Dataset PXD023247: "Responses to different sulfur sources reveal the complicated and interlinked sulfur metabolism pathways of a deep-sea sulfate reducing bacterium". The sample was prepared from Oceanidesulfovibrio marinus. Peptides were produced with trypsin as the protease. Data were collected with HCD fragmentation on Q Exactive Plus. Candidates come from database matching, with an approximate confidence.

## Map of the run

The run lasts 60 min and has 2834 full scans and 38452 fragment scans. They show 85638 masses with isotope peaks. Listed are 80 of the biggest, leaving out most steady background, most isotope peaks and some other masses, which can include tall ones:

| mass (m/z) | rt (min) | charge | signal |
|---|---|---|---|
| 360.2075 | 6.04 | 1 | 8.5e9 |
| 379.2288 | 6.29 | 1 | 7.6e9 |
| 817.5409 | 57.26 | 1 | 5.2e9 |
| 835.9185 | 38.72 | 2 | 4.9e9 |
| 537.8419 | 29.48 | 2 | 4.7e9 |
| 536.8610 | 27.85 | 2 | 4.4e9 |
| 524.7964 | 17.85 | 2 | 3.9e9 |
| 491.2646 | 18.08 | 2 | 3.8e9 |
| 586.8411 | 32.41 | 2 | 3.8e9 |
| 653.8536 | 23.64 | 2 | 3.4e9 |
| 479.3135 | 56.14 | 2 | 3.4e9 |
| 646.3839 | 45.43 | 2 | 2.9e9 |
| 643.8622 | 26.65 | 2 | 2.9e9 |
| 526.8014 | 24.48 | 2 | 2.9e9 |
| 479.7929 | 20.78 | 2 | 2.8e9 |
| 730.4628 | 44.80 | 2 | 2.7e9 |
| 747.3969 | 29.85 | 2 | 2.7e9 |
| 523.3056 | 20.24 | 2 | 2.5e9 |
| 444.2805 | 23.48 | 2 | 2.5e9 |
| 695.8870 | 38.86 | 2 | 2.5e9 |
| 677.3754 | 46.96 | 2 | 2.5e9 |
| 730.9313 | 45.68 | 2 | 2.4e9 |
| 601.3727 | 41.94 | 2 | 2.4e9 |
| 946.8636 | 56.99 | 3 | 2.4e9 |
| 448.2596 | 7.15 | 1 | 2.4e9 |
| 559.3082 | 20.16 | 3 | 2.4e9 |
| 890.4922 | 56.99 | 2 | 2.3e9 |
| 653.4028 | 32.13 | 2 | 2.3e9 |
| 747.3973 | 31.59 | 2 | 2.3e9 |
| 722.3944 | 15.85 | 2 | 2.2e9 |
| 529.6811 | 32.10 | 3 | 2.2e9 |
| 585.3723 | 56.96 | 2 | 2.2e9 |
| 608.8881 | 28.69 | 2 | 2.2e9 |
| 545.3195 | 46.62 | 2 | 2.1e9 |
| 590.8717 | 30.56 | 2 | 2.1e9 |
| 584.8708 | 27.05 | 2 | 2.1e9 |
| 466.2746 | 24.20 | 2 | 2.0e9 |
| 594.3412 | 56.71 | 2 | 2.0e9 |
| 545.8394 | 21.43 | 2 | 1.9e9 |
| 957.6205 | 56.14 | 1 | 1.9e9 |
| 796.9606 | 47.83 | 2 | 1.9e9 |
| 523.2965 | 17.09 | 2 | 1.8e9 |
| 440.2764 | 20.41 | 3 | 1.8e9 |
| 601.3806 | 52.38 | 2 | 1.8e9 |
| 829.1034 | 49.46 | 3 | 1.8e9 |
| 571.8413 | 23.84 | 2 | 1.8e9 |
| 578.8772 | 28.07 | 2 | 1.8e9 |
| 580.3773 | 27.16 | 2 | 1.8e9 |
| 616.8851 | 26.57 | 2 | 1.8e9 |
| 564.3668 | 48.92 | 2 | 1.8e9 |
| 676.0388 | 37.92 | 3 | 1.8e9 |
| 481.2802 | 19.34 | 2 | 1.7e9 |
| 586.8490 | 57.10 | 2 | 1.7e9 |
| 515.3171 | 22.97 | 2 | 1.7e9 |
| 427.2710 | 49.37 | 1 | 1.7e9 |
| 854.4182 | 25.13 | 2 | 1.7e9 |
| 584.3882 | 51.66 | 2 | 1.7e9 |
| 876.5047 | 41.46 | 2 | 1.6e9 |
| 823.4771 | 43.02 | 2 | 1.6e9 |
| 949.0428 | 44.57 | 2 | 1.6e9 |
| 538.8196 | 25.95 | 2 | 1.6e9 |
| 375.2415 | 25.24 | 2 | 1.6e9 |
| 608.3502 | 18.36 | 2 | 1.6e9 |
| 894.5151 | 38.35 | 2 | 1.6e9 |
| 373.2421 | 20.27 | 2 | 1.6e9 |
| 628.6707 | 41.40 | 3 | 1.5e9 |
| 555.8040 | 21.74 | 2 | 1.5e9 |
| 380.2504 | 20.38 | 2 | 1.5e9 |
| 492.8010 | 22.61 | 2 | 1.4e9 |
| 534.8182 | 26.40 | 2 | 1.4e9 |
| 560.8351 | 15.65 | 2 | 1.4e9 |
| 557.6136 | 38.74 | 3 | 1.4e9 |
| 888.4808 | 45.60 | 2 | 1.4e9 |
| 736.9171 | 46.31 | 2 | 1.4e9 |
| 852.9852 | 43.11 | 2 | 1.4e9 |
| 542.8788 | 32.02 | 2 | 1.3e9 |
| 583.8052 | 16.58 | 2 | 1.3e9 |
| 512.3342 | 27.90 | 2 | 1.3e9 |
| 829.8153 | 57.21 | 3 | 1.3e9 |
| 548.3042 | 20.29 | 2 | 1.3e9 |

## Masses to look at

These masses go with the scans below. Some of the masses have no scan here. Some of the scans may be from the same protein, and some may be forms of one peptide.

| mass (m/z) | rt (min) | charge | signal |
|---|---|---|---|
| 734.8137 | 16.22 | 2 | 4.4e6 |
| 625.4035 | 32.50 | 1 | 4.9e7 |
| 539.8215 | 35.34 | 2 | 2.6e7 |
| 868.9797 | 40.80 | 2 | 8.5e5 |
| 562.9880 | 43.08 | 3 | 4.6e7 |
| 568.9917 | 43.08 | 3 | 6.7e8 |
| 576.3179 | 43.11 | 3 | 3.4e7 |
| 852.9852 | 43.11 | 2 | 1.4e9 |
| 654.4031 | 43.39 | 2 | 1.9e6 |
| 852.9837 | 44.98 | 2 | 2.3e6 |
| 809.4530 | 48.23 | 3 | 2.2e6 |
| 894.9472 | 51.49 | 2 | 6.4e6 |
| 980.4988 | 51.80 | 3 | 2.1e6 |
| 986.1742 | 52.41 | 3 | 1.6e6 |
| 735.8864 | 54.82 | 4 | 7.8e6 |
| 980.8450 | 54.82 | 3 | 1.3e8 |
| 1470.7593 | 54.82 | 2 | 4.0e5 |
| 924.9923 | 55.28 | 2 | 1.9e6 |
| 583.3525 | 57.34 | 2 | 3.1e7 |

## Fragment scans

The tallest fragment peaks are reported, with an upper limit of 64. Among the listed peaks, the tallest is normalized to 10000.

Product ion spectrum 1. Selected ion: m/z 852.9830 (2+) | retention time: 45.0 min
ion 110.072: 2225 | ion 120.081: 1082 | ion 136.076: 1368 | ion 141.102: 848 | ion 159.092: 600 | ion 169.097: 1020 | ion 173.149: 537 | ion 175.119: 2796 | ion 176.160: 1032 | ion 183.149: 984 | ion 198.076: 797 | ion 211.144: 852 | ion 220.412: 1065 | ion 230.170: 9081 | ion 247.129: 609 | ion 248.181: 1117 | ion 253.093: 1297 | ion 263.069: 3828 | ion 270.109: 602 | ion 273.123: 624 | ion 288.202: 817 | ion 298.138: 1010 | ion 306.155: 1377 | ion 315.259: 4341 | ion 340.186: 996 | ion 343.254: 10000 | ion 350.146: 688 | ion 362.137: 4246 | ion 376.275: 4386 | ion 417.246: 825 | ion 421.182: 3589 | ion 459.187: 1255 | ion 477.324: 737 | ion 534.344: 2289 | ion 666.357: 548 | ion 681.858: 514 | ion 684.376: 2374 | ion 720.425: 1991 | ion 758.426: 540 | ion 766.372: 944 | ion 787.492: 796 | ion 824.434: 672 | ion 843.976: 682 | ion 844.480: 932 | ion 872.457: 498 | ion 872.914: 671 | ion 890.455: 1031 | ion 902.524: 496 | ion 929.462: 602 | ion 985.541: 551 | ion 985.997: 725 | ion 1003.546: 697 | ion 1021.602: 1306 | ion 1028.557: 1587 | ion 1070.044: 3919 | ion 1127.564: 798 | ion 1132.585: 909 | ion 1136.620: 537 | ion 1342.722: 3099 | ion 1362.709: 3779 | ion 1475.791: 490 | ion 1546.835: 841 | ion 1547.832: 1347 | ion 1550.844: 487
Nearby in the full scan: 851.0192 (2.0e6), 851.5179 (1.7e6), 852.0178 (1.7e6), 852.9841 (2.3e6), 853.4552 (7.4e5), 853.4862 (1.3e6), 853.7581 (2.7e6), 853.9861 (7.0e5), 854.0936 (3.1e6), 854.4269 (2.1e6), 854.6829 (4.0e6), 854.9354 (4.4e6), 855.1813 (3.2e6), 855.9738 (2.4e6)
Sequence: [TMT6plex]-LPEDTSIWGTK[TMT6plex] (near certain)
Fragment annotation: imm. W = 159.092, tag ion = 230.170, a1 = 315.259, b1 = 343.254, y1 = 376.275, y2 = 477.324, y3 = 534.344, y10(2+) = 681.858, b4 = 684.376, y4 = 720.425, precursor-H2O(2+) = 843.976, precursor-H2O(2+)+i = 844.480, b6 = 872.457, y6-H2O = 902.524, b7 = 985.541, y8 = 1136.620, y10 = 1362.709

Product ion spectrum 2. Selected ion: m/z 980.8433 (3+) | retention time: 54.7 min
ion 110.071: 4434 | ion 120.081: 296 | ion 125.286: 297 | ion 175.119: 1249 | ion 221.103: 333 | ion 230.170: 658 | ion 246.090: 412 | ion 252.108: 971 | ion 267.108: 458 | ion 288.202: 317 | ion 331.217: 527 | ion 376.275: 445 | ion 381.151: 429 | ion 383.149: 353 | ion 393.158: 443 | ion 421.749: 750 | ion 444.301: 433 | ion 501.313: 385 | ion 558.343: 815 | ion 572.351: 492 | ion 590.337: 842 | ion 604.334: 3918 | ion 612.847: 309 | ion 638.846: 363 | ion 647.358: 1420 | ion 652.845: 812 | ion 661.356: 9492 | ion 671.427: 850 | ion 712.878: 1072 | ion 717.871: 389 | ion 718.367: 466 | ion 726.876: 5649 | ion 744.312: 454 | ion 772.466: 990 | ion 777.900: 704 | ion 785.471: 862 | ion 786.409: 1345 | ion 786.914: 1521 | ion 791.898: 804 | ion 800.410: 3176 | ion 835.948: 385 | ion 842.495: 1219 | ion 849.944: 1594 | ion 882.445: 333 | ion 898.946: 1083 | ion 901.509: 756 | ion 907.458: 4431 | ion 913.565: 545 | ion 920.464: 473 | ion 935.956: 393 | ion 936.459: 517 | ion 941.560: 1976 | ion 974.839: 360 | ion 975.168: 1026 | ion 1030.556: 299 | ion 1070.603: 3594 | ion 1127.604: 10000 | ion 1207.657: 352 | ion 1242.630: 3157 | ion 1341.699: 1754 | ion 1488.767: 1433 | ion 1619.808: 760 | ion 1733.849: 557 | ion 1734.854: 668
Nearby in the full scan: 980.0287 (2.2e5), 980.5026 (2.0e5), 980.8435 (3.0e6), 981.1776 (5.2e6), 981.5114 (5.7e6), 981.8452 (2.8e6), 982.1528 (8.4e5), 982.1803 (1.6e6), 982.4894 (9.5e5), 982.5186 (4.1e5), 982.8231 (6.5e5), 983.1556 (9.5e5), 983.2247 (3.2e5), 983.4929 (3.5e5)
Sequence: [TMT6plex]-TLNINGVEHNMFVDPEESLANVLR (near certain)
Fragment annotation: imm. H = 110.071, imm. F = 120.081, y1 = 175.119, tag ion = 230.170, int NM = 246.090, int HN = 252.108, int EH = 267.108, y2 = 288.202, b1 = 331.217, int EHN = 381.151, int HNM = 383.149, int NMF = 393.158, b2 = 444.301, y4 = 501.313, b3 = 558.343, y5 = 572.351, b9(2+) = 604.334, b10-NH3(2+) = 652.845, b10(2+) = 661.356, b4 = 671.427, b11-H2O(2+) = 717.871, b11-NH3(2+) = 718.367, b11(2+) = 726.876, y7 = 772.466, b5 = 785.471, b12-NH3(2+) = 791.898, b12(2+) = 800.410, b6 = 842.495, b13(2+) = 849.944, b14-NH3(2+) = 898.946, y8 = 901.509, b14(2+) = 907.458, a7 = 913.565, y16(2+) = 935.956, y16(2+)+i = 936.459, b7 = 941.560, precursor-H2O(3+) = 974.839, precursor-NH3(3+) = 975.168, y9 = 1030.556, b8 = 1070.603, y10 = 1127.604, b9 = 1207.657, y11 = 1242.630, y12 = 1341.699, y13 = 1488.767, y14 = 1619.808, y15 = 1733.849, y15+i = 1734.854

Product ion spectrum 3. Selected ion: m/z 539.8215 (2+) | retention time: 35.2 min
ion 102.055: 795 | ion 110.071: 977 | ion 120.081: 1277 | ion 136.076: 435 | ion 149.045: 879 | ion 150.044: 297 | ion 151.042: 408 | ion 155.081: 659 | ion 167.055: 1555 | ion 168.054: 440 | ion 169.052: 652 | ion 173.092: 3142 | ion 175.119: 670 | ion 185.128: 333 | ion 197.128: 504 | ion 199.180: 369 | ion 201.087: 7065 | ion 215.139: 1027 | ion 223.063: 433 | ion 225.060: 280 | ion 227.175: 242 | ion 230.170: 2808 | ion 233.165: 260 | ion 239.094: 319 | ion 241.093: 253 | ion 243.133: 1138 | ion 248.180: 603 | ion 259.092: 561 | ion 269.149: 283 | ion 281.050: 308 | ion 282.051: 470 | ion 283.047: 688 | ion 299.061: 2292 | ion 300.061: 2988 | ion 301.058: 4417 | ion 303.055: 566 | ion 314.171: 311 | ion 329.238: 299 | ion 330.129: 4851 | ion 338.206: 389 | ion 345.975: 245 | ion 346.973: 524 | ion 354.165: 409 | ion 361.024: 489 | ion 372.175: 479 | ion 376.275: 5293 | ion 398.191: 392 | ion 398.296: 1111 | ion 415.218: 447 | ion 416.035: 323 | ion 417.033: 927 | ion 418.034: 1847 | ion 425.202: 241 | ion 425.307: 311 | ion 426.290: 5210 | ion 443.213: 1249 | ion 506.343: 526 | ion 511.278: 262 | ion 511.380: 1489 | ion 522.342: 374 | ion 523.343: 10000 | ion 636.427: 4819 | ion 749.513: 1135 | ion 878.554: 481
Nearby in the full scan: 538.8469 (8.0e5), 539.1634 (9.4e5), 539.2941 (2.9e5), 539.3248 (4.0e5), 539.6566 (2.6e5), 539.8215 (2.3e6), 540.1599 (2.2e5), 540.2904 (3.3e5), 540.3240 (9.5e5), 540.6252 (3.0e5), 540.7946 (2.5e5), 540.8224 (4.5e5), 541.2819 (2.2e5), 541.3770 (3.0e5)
Sequence: AEELLFK[TMT6plex] (very likely)
Fragment annotation: imm. E = 102.055, imm. F = 120.081, a2 = 173.092, int LL-CO = 199.180, b2 = 201.087, int EL-CO = 215.139, int LL = 227.175, tag ion = 230.170, int EL = 243.133, int EE = 259.092, b3 = 330.129, int EEL-H2O = 354.165, int EEL = 372.175, y1 = 376.275, a4 = 415.218, b4-H2O = 425.202, b4 = 443.213, y2 = 523.343, y3 = 636.427, y4 = 749.513, y5 = 878.554

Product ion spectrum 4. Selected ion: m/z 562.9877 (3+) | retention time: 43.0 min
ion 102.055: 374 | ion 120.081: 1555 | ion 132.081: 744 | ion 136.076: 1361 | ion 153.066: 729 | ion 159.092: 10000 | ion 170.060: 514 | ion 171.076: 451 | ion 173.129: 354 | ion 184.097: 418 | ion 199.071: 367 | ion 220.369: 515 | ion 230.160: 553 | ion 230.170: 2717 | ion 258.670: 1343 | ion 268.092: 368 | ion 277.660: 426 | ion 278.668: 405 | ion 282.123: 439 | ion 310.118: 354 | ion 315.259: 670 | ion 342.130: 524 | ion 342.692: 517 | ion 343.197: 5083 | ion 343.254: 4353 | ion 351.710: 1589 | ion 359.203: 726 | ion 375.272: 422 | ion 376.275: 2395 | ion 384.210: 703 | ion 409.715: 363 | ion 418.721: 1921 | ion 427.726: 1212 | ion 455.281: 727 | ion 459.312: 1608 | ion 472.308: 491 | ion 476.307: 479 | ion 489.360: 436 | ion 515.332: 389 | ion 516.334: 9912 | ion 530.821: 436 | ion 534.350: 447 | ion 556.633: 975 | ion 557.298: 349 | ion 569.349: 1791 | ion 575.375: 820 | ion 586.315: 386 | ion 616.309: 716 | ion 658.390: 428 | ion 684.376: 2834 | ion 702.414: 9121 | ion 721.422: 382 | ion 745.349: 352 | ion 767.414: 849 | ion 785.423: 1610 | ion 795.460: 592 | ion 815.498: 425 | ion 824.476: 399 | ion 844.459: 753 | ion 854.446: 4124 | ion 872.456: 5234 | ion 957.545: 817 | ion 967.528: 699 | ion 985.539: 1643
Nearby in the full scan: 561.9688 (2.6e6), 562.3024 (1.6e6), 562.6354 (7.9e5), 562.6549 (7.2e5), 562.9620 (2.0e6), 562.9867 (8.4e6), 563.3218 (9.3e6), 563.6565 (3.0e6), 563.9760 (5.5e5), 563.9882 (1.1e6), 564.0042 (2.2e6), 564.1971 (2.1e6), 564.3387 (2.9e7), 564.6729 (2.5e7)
Against scan 1, the neutral mass is about 18.01 Da lighter. The peaks in common include that scan's b1, b4, b6, b7 and y1. Moved by the same mass: that scan's y2 to 459.312, y3 to 516.334, y4 to 702.414.
Sequence: [TMT6plex]-LPEDTSIWGT[Dehydrated]K[TMT6plex] (very likely)
Fragment annotation: imm. E = 102.055, imm. W = 159.092, y2(2+) = 230.160, tag ion = 230.170, y3(2+) = 258.670, a1 = 315.259, int PED = 342.130, y4-NH3(2+) = 343.197, b1 = 343.254, y4(2+) = 351.710, y1 = 376.275, y2 = 459.312, y3 = 516.334, b3 = 569.349, b4 = 684.376, y4 = 702.414, b5-H2O = 767.414, b5 = 785.423, y5 = 815.498, a6 = 844.459, b6-H2O = 854.446, b6 = 872.456, a7 = 957.545, b7-H2O = 967.528, b7 = 985.539

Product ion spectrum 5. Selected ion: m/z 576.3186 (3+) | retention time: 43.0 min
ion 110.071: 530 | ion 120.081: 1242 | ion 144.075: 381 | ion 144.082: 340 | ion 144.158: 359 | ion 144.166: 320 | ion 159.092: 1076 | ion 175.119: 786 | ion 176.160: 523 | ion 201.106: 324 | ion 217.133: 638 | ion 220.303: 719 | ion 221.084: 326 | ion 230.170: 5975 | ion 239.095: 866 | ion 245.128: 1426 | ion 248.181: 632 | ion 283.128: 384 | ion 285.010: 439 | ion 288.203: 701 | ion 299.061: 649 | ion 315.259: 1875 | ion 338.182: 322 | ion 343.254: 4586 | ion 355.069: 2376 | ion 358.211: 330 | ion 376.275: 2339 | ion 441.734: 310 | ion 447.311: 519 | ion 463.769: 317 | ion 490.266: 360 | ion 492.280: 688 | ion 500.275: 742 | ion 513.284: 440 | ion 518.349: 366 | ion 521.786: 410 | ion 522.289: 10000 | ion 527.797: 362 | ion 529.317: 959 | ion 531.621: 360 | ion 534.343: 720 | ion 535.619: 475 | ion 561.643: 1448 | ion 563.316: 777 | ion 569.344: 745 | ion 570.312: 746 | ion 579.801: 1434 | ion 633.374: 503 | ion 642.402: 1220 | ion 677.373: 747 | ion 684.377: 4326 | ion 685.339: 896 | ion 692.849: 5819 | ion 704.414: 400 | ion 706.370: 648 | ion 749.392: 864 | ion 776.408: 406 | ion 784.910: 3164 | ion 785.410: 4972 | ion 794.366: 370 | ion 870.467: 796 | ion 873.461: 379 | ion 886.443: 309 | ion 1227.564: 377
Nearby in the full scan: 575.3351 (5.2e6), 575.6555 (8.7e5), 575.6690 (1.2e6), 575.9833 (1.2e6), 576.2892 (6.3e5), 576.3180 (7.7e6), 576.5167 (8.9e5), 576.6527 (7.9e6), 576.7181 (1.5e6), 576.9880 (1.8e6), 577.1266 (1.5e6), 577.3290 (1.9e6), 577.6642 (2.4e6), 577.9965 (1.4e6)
Sequence: not identified

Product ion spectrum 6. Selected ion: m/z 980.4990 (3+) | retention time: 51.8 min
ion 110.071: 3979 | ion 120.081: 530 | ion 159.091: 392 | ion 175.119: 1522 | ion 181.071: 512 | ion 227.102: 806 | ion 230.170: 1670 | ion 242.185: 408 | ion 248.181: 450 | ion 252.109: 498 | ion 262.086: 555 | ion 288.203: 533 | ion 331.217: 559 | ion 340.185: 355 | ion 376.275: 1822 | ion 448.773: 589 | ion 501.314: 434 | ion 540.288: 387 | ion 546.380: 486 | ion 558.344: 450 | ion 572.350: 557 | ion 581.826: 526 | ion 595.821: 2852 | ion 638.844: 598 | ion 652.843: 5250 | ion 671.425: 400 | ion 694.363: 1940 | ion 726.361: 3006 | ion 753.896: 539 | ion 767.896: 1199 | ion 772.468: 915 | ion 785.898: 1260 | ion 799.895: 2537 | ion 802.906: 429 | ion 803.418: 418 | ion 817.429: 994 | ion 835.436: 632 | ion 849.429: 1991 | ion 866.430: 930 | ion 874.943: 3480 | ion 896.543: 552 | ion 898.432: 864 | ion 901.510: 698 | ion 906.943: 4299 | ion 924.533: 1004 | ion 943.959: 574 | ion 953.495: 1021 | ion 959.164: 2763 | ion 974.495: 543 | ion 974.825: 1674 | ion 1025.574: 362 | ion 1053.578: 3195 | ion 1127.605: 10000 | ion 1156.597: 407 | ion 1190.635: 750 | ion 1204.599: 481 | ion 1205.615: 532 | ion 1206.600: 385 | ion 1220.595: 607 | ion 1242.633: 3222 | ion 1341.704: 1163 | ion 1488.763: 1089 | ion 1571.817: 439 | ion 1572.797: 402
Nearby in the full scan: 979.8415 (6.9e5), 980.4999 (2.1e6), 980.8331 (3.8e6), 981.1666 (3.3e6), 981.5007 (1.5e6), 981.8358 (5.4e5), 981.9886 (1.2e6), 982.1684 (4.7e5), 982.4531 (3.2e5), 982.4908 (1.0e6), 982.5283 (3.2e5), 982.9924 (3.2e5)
Relative to scan 2, this peptide measures about 1.03 Da lighter. Recurring here: that scan's y4, y5, y7, y8, y10, y11, y12 and y13. Moved by the same mass, divided by the ion's charge: that scan's b11(2+) to 726.361, b12(2+) to 799.895, b13(2+) to 849.429, b14(2+) to 906.943.
Sequence: [TMT6plex]-TLNIN[Ammonia-loss]GVEHNM[Oxidation]FVDPEESLANVLR (likely)
Fragment annotation: imm. H = 110.071, imm. F = 120.081, y1 = 175.119, int PE = 227.102, tag ion = 230.170, int HN = 252.109, int NM[Oxidation] = 262.086, y2 = 288.203, b1 = 331.217, y4 = 501.314, b3 = 558.344, y5 = 572.350, b9(2+) = 595.821, b10(2+) = 652.843, b4 = 671.425, b11(2+) = 726.361, y7 = 772.468, b12(2+) = 799.895, b13(2+) = 849.429, a7 = 896.543, b14-NH3(2+) = 898.432, y8 = 901.510, b14(2+) = 906.943, b7 = 924.533, y16(2+) = 943.959, precursor-CH4SO(3+) = 959.164, precursor-H2O(3+) = 974.495, precursor-NH3(3+) = 974.825, b8 = 1053.578, y10 = 1127.605, b9 = 1190.635, y11 = 1242.633, y12 = 1341.704, y13 = 1488.763

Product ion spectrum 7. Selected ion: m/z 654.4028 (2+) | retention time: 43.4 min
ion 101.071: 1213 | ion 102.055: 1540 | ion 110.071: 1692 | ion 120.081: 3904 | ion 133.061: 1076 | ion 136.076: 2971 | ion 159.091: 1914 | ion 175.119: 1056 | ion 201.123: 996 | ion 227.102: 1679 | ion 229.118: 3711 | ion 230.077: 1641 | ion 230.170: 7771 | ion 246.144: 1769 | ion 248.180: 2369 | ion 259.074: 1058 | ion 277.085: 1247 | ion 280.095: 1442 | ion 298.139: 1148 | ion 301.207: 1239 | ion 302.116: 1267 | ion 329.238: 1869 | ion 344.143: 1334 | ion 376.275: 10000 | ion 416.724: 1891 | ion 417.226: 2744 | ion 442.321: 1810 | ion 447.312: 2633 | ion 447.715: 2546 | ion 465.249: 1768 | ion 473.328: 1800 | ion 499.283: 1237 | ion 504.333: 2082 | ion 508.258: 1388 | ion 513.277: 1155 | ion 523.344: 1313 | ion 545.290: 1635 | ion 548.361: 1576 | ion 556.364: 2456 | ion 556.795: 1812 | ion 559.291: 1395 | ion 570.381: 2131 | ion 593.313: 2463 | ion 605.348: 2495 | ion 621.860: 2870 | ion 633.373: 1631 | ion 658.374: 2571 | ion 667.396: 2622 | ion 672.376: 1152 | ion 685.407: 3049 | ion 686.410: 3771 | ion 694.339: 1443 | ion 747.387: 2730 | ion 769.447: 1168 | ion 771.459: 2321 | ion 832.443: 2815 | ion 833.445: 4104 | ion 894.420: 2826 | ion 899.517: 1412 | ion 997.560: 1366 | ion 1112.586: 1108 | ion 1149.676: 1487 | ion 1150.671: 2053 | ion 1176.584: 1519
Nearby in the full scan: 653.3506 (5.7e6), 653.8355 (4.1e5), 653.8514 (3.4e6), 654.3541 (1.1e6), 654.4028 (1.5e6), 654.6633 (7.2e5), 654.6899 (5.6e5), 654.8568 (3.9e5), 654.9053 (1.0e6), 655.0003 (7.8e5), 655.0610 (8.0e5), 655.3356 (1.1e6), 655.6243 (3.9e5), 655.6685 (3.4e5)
Compared with scan 3, the neutral mass is about 229.16 Da heavier. Recurring here: that scan's y1 and y2. Moved by the same mass: that scan's b3 to 559.291, b4 to 672.376.
Sequence: [TMT6plex]-AEELLFK[TMT6plex] (very likely)
Fragment annotation: imm. E = 102.055, imm. F = 120.081, tag ion = 230.170, b1 = 301.207, y1 = 376.275, y2 = 523.344, b3 = 559.291, b4 = 672.376

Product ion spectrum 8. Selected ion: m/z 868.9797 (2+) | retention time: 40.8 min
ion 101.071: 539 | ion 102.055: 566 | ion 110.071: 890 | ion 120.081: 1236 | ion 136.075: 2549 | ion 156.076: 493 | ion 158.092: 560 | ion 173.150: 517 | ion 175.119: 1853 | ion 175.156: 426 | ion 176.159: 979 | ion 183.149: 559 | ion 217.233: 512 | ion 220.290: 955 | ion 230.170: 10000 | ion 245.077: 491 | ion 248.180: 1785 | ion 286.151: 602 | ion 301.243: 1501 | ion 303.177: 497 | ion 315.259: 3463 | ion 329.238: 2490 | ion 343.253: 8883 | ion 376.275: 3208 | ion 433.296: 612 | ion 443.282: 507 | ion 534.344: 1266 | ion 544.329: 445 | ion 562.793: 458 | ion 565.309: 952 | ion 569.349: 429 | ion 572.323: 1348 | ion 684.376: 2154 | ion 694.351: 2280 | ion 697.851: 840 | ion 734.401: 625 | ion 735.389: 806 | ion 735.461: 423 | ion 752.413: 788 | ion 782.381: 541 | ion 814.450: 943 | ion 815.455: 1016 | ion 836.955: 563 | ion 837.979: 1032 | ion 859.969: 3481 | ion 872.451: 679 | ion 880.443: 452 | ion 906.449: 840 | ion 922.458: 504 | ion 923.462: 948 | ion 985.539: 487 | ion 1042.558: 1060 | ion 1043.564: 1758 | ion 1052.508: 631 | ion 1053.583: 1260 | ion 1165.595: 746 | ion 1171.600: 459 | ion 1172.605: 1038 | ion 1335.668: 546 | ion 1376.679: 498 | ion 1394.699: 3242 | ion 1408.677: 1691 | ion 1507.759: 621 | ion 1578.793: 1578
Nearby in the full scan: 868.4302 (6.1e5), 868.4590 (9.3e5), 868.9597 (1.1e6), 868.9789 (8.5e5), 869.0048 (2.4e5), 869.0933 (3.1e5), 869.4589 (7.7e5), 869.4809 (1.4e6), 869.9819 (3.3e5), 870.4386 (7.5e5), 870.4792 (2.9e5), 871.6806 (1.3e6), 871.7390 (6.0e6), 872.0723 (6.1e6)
Relative to scan 1, this peptide measures about 31.99 Da heavier. The peaks in common include scan 1's b1, b4, b6, b7, y1 and y3. Shifted by that mass, divided by the ion's charge: scan 1's y4 to 752.413, y10 to 1394.699, y10(2+) to 697.851.
Sequence: [TMT6plex]-LPEDTSIW[Dioxidation]GTK[TMT6plex] (very likely)
Fragment annotation: imm. E = 102.055, tag ion = 230.170, a1 = 315.259, b1 = 343.253, y1 = 376.275, y3 = 534.344, b3 = 569.349, b4 = 684.376, y10(2+) = 697.851, y4-H2O = 734.401, y4-NH3 = 735.389, y4 = 752.413, precursor-H2O(2+) = 859.969, b6 = 872.451, b7 = 985.539, y7 = 1053.583, y10-H2O = 1376.679, y10 = 1394.699

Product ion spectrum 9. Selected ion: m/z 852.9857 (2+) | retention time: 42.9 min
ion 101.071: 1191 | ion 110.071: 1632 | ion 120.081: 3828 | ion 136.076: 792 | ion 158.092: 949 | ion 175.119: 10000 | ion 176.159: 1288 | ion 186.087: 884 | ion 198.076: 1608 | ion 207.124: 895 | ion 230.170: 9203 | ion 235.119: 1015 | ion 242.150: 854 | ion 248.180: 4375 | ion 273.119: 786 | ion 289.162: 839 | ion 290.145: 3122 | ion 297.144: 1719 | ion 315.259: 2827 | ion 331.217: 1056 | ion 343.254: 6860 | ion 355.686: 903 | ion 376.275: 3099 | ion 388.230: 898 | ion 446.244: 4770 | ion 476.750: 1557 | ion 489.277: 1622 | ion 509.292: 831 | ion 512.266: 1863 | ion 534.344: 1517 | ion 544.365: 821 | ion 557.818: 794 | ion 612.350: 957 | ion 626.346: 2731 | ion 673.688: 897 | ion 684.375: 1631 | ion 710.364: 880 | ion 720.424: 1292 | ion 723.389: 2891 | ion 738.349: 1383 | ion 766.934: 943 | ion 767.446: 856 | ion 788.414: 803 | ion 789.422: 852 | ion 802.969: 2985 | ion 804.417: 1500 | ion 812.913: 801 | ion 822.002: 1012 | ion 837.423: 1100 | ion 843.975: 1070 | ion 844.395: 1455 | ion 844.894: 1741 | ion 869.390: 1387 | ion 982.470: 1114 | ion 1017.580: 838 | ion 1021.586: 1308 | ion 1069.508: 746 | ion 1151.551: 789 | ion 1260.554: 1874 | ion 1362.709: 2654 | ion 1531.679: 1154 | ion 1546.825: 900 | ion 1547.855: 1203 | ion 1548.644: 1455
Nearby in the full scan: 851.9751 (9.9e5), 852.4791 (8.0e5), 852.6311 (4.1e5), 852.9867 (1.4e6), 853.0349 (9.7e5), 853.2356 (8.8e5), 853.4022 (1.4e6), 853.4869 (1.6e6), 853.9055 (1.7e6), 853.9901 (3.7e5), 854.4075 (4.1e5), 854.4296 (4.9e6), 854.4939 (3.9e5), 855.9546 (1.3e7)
Same precursor as scan 1, but 2 min earlier. Recurring here: scan 1's b1, b4, y1, y3, y4 and y10.
Sequence: [TMT6plex]-LPEDTSIWGTK[TMT6plex] (near certain)
Fragment annotation: tag ion = 230.170, a1 = 315.259, b1 = 343.254, y1 = 376.275, y3 = 534.344, b4 = 684.375, y4 = 720.424, precursor-H2O(2+) = 843.975, y7 = 1021.586, y10 = 1362.709

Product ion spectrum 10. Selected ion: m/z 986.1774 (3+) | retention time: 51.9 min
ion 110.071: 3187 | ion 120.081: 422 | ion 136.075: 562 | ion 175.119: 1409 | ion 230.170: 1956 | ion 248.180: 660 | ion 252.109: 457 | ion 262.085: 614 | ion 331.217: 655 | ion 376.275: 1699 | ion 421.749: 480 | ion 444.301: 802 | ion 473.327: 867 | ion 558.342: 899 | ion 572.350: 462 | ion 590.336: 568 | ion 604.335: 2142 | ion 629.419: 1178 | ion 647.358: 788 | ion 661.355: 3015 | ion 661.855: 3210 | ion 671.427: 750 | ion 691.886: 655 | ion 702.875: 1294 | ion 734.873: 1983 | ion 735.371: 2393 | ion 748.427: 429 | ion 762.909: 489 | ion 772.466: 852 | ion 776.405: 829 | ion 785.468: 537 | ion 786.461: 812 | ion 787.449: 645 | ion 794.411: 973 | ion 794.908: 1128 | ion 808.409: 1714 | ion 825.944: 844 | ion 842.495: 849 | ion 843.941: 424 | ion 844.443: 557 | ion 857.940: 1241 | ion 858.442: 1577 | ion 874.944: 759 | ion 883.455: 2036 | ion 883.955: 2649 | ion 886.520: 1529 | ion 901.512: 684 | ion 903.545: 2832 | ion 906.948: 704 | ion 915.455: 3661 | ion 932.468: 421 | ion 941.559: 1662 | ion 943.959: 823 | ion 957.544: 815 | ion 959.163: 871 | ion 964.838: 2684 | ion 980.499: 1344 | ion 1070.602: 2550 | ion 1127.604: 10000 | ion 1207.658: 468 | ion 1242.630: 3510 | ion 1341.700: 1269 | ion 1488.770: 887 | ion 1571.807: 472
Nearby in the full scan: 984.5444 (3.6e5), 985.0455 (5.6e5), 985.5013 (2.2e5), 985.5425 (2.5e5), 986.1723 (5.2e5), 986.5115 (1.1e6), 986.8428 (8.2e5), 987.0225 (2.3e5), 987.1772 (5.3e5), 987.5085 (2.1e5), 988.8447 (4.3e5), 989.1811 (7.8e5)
Compared with scan 2, this peptide measures about 16.00 Da heavier. The peaks in common include that scan's y1, y5, y7, y8, y10, y11, y12 and y13. Shifted by that mass, divided by the ion's charge: that scan's b11(2+) to 734.873, b12(2+) to 808.409, b13(2+) to 857.940, b14(2+) to 915.455, y16(2+) to 943.959.
Sequence: [TMT6plex]-TLNINGVEHNM[Oxidation]FVDPEESLANVLR (near certain)
Fragment annotation: imm. H = 110.071, imm. F = 120.081, y1 = 175.119, tag ion = 230.170, int HN = 252.109, int NM[Oxidation] = 262.085, b1 = 331.217, b2 = 444.301, b3 = 558.342, y5 = 572.350, b9(2+) = 604.335, b10(2+) = 661.355, b10(2+)+i = 661.855, b4 = 671.427, b11(2+) = 734.873, b11(2+)+i = 735.371, y7 = 772.466, b5 = 785.468, b12(2+) = 808.409, b6 = 842.495, b13(2+) = 857.940, b13(2+)+i = 858.442, y8 = 901.512, b14-NH3(2+) = 906.948, b14(2+) = 915.455, b7 = 941.559, y16(2+) = 943.959, precursor-CH4SO(3+) = 964.838, precursor-NH3(3+) = 980.499, b8 = 1070.602, y10 = 1127.604, b9 = 1207.658, y11 = 1242.630, y12 = 1341.700, y13 = 1488.770, y14-CH4SO = 1571.807

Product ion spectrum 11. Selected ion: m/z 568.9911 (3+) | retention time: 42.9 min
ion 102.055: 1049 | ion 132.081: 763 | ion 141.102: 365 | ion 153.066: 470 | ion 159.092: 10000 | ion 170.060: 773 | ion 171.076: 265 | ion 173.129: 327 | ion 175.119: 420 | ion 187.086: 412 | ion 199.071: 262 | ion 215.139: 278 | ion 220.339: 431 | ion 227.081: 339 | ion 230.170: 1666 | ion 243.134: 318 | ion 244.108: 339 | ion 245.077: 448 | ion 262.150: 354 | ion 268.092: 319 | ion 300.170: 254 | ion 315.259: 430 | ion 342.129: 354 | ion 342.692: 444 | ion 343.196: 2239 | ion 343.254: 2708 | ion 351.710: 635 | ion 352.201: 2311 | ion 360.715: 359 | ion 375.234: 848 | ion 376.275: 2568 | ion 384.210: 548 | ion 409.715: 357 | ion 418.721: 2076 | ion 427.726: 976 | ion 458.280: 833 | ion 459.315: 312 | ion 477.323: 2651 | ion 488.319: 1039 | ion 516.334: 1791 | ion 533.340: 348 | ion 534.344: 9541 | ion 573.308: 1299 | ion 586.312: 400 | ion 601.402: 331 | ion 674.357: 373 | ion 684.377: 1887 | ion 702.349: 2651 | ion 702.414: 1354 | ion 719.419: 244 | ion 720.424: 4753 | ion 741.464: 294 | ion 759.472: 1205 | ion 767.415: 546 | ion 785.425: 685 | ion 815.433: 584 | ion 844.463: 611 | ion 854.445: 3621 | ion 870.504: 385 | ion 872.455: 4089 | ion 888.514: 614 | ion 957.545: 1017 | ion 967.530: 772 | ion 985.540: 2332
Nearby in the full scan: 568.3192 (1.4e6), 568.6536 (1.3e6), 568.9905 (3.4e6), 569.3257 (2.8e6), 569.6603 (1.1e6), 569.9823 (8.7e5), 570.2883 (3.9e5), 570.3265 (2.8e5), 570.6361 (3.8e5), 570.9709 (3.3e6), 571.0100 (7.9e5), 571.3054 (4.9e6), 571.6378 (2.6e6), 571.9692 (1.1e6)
The same neutral mass as scan 1, in a different charge state, but 2 min earlier. Shared peaks include that scan's b1, b4, b6, b7, y1, y2, y3 and y4.
Sequence: [TMT6plex]-LPEDTSIWGTK[TMT6plex] (near certain)
Fragment annotation: imm. E = 102.055, imm. W = 159.092, tag ion = 230.170, int WG = 244.108, int ED = 245.077, int IW = 300.170, a1 = 315.259, int PED = 342.129, b1 = 343.254, y4-H2O(2+) = 351.710, y4-NH3(2+) = 352.201, y4(2+) = 360.715, y1 = 376.275, y2-H2O = 459.315, y2 = 477.323, y3-H2O = 516.334, y3 = 534.344, b4 = 684.377, y4-H2O = 702.414, y4 = 720.424, b5-H2O = 767.415, b5 = 785.425, a6 = 844.463, b6-H2O = 854.445, b6 = 872.455, a7 = 957.545, b7-H2O = 967.530, b7 = 985.540

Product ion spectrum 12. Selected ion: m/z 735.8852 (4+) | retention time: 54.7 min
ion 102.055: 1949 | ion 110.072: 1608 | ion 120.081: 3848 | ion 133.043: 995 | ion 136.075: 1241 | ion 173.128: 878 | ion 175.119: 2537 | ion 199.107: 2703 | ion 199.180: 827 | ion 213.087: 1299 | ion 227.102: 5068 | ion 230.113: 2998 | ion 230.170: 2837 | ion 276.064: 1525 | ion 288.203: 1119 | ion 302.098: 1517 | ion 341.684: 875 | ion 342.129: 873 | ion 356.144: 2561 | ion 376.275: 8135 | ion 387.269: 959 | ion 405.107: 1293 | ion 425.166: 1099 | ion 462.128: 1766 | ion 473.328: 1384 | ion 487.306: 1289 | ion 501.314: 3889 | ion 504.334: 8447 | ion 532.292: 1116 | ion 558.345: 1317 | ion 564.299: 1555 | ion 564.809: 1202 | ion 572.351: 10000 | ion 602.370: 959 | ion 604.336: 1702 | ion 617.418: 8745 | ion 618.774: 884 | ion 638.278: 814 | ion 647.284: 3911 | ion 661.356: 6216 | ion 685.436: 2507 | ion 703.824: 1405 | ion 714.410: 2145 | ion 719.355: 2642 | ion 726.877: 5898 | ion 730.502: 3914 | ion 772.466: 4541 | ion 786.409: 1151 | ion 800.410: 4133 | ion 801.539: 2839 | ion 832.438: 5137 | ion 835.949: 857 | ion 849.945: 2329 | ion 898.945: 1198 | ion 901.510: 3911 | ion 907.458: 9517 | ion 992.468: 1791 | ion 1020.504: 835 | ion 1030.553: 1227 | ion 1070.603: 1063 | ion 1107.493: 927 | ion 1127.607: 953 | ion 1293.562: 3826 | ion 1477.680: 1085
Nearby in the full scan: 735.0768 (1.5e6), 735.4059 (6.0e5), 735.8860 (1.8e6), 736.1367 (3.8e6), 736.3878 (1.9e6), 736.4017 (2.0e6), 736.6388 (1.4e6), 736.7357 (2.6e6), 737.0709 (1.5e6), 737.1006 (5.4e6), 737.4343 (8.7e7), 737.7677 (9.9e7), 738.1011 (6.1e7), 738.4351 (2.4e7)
Same neutral mass as scan 2, at another charge and at about the same time. The peaks in common include scan 2's y1, y2, y4, y5, y7, y8, y9 and y10.
Sequence: [TMT6plex]-TLNINGVEHNMFVDPEESLANVLR (near certain)
Fragment annotation: imm. E = 102.055, imm. H = 110.072, imm. F = 120.081, y1 = 175.119, int PE-CO = 199.107, int DP = 213.087, int PE = 227.102, tag ion = 230.170, y2 = 288.203, int DPE = 342.129, int PEE = 356.144, y3 = 387.269, y4 = 501.314, b3 = 558.345, y5 = 572.351, b9(2+) = 604.336, b10(2+) = 661.356, y6 = 685.436, y19(3+) = 719.355, b11(2+) = 726.877, y7 = 772.466, b12(2+) = 800.410, b13(2+) = 849.945, b14-NH3(2+) = 898.945, y8 = 901.510, b14(2+) = 907.458, b16(2+) = 1020.504, y9 = 1030.553, b8 = 1070.603, y10 = 1127.607

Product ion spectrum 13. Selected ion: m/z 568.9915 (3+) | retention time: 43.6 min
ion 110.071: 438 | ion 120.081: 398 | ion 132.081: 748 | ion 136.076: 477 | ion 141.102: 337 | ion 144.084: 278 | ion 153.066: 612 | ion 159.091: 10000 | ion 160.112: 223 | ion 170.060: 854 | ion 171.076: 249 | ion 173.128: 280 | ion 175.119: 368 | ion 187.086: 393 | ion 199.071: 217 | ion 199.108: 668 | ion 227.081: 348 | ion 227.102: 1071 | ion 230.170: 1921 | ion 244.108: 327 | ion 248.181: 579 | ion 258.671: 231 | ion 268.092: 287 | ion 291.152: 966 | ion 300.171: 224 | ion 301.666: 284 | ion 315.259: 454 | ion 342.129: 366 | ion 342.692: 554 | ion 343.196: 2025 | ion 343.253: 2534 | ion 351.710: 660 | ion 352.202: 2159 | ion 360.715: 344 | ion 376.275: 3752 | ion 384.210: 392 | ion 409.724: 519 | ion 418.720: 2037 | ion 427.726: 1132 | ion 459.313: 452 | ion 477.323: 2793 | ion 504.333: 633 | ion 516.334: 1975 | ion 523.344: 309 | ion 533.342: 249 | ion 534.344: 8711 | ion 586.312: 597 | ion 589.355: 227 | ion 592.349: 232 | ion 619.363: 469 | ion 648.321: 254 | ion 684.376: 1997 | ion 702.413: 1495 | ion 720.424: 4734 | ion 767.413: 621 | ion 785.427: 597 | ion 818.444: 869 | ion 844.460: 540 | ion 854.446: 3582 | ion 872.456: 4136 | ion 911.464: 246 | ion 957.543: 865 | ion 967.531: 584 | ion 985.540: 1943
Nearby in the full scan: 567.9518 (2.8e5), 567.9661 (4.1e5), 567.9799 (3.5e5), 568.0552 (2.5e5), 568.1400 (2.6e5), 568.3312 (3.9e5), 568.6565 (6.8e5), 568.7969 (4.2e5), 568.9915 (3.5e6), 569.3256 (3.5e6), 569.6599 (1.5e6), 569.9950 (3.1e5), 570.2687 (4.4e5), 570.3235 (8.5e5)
The same precursor as scan 11. The peaks in common include scan 11's b5, b6, b7, y1, y2, y3, y4 and y4(2+).
Sequence: [TMT6plex]-LPEDTSIWGTK[TMT6plex] (near certain)
Fragment annotation: imm. W = 159.091, int PE-CO = 199.108, int PE = 227.102, tag ion = 230.170, int WG = 244.108, y3-H2O(2+) = 258.671, int IW = 300.171, a1 = 315.259, int PED = 342.129, b1 = 343.253, y4-H2O(2+) = 351.710, y4-NH3(2+) = 352.202, y4(2+) = 360.715, y1 = 376.275, y2-H2O = 459.313, y2 = 477.323, y3-H2O = 516.334, y3 = 534.344, b4 = 684.376, y4-H2O = 702.413, y4 = 720.424, b5-H2O = 767.413, b5 = 785.427, a6 = 844.460, b6-H2O = 854.446, b6 = 872.456, a7 = 957.543, b7-H2O = 967.531, b7 = 985.540

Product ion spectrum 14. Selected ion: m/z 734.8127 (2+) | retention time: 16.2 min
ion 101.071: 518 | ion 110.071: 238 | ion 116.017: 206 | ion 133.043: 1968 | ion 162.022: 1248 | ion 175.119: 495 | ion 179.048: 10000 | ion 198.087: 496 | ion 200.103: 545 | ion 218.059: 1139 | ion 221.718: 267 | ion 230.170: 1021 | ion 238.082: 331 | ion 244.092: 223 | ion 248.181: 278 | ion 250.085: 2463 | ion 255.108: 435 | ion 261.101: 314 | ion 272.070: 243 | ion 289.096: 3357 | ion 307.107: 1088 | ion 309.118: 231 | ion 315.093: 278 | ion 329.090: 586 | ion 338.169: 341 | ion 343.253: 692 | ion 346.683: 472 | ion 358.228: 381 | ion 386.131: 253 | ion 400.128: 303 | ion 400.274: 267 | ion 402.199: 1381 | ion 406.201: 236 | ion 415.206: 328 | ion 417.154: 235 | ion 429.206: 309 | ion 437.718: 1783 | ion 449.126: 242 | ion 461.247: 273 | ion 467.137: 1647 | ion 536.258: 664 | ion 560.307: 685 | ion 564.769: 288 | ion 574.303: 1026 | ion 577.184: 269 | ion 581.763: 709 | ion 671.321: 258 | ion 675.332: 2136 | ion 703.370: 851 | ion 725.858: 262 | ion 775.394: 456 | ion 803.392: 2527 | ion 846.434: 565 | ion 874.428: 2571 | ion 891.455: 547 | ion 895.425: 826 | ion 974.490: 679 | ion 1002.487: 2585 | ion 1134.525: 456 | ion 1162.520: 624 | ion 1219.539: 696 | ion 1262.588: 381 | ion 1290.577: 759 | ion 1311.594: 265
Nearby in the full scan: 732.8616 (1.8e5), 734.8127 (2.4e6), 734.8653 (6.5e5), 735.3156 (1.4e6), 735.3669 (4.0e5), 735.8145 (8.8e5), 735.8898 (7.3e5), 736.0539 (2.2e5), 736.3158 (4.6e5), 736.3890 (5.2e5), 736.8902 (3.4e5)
Sequence: [TMT6plex]-IGC[Carbamidomethyl]DQAQC[Carbamidomethyl]GAC[Carbamidomethyl] (near certain)
Fragment annotation: imm. Q = 101.071, imm. C(cam) = 133.043, y1 = 179.048, int QA = 200.103, int GC[Carbamidomethyl] = 218.059, tag ion = 230.170, int DQ = 244.092, y2 = 250.085, y3-H2O = 289.096, y3 = 307.107, b1 = 343.253, b2 = 400.274, int AQC[Carbamidomethyl]G = 417.154, y4-H2O = 449.126, y4 = 467.137, b3 = 560.307, b4 = 675.332, a5 = 775.394, b5 = 803.392, a6 = 846.434, b6 = 874.428, a7 = 974.490, b7 = 1002.487, a8 = 1134.525, b8 = 1162.520, b9 = 1219.539, a10 = 1262.588, b10 = 1290.577

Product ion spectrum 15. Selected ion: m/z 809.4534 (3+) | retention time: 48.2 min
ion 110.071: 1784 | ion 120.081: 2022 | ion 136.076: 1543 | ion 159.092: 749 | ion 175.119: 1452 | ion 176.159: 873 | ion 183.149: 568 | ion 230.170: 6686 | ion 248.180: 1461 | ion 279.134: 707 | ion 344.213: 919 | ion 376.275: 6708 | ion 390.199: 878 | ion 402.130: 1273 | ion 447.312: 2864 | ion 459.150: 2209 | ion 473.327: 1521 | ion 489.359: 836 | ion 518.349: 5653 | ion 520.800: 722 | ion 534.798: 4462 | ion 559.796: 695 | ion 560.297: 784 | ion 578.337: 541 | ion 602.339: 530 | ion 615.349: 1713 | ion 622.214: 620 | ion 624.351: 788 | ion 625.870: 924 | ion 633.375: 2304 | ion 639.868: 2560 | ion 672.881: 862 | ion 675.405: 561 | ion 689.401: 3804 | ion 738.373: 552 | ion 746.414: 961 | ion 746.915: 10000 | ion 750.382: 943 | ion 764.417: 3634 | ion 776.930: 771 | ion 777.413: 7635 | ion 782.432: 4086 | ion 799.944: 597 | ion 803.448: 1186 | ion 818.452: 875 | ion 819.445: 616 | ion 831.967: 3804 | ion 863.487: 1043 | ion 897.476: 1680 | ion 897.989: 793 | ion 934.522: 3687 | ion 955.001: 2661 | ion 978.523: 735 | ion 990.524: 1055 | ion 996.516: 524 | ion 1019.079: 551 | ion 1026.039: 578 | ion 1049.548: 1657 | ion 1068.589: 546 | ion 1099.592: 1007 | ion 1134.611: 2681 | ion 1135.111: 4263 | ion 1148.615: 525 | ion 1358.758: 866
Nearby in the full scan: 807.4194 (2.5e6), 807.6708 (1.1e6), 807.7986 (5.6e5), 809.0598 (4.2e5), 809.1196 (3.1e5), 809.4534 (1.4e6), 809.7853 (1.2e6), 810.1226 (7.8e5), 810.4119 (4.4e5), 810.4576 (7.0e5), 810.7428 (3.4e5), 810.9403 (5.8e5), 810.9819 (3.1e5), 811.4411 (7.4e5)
Sequence: [TMT6plex]-C[Carbamidomethyl]TGYK[TMT6plex]PLVDAVMDAAK[TMT6plex] (near certain)
Fragment annotation: imm. Y = 136.076, tag ion = 230.170, y1 = 376.275, b1 = 390.199, y2 = 447.312, y3 = 518.349, b5(2+) = 534.798, y4 = 633.375, b7(2+) = 639.868, int GYK[TMT6plex]P = 675.405, b8(2+) = 689.401, b9(2+) = 746.915, y5 = 764.417, b10(2+) = 782.432, precursor-H2O(3+) = 803.448, b11(2+) = 831.967, y6 = 863.487, y7 = 934.522, b13(2+) = 955.001, b14(2+) = 990.524, y15(2+) = 1019.079, b15(2+) = 1026.039, y8 = 1049.548, b5 = 1068.589, y9 = 1148.615, y11 = 1358.758

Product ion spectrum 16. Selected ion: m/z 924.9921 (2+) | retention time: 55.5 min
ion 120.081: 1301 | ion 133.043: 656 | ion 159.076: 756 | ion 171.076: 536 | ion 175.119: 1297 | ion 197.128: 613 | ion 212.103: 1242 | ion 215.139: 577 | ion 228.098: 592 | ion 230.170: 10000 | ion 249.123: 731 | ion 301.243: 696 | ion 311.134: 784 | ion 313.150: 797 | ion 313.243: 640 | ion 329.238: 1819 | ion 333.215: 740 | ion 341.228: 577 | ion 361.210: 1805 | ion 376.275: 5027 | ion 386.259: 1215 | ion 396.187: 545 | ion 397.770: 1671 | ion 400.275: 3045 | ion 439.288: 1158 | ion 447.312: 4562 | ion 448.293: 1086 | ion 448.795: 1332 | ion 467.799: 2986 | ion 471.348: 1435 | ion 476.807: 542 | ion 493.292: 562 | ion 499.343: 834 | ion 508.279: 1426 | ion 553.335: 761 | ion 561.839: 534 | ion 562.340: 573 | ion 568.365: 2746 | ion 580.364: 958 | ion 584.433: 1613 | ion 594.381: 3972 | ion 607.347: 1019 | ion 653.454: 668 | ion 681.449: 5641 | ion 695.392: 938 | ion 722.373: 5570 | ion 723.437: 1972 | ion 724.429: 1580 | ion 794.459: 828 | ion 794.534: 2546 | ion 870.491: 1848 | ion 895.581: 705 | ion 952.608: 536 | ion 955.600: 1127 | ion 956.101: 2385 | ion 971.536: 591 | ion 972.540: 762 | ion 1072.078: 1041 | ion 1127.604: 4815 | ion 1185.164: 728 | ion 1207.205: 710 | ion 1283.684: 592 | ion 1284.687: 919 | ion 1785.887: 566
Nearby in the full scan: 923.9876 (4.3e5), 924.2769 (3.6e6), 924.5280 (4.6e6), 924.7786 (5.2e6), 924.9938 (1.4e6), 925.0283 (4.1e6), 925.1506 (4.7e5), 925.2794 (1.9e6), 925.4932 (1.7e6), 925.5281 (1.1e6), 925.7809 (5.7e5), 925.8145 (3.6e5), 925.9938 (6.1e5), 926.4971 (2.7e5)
Sequence: [TMT6plex]-MFVDPEESLANVLR (likely)
Fragment annotation: imm. F = 120.081, y1 = 175.119, tag ion = 230.170, a1 = 333.215, b1 = 361.210, b2 = 508.279, b3 = 607.347, b4 = 722.373, y10 = 1127.604

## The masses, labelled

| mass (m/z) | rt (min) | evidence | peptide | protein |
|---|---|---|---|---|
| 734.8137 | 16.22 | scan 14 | [TMT6plex]-IGC[Carbamidomethyl]DQAQC[Carbamidomethyl]GAC[Carbamidomethyl] | 2Fe-2S iron-sulfur cluster binding domain-containing protein (A0ABX6NH41) |
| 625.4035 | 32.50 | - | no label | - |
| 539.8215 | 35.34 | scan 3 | AEELLFK[TMT6plex] | 2Fe-2S iron-sulfur cluster binding domain-containing protein (A0ABX6NH41) |
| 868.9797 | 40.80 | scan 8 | [TMT6plex]-LPEDTSIW[Dioxidation]GTK[TMT6plex] | 2Fe-2S iron-sulfur cluster binding domain-containing protein (A0ABX6NH41) |
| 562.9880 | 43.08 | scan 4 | [TMT6plex]-LPEDTSIWGT[Dehydrated]K[TMT6plex] | 2Fe-2S iron-sulfur cluster binding domain-containing protein (A0ABX6NH41) |
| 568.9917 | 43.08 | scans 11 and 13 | [TMT6plex]-LPEDTSIWGTK[TMT6plex] | 2Fe-2S iron-sulfur cluster binding domain-containing protein (A0ABX6NH41) |
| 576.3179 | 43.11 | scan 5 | no label | - |
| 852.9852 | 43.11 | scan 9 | [TMT6plex]-LPEDTSIWGTK[TMT6plex] | 2Fe-2S iron-sulfur cluster binding domain-containing protein (A0ABX6NH41) |
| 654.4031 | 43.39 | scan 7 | [TMT6plex]-AEELLFK[TMT6plex] | 2Fe-2S iron-sulfur cluster binding domain-containing protein (A0ABX6NH41) |
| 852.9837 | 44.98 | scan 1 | [TMT6plex]-LPEDTSIWGTK[TMT6plex] | 2Fe-2S iron-sulfur cluster binding domain-containing protein (A0ABX6NH41) |
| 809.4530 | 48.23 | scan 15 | [TMT6plex]-C[Carbamidomethyl]TGYK[TMT6plex]PLVDAVMDAAK[TMT6plex] | 2Fe-2S iron-sulfur cluster binding domain-containing protein (A0ABX6NH41) |
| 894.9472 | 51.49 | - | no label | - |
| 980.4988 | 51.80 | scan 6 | [TMT6plex]-TLNIN[Ammonia-loss]GVEHNM[Oxidation]FVDPEESLANVLR (uncertain) | 2Fe-2S iron-sulfur cluster binding domain-containing protein (A0ABX6NH41), if the peptide is right |
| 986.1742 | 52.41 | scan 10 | [TMT6plex]-TLNINGVEHNM[Oxidation]FVDPEESLANVLR | 2Fe-2S iron-sulfur cluster binding domain-containing protein (A0ABX6NH41) |
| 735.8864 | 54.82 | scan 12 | [TMT6plex]-TLNINGVEHNMFVDPEESLANVLR | 2Fe-2S iron-sulfur cluster binding domain-containing protein (A0ABX6NH41) |
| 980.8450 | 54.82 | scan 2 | [TMT6plex]-TLNINGVEHNMFVDPEESLANVLR | 2Fe-2S iron-sulfur cluster binding domain-containing protein (A0ABX6NH41) |
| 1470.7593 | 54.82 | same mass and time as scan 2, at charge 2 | [TMT6plex]-TLNINGVEHNMFVDPEESLANVLR | 2Fe-2S iron-sulfur cluster binding domain-containing protein (A0ABX6NH41) |
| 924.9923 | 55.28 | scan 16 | [TMT6plex]-MFVDPEESLANVLR (uncertain) | 2Fe-2S iron-sulfur cluster binding domain-containing protein (A0ABX6NH41), if the peptide is right |
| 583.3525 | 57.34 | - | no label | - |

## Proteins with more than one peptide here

- Scans 1, 2, 3, 4, 7, 8, 9, 10, 11, 12, 13, 14 and 15: 5 peptides of 2Fe-2S iron-sulfur cluster binding domain-containing protein (E8L03_11880, A0ABX6NH41). These scans cover residues 5-28, 38-48, 139-154 and 162-179 of its 907 residues. Scans 6 and 16 may belong here too.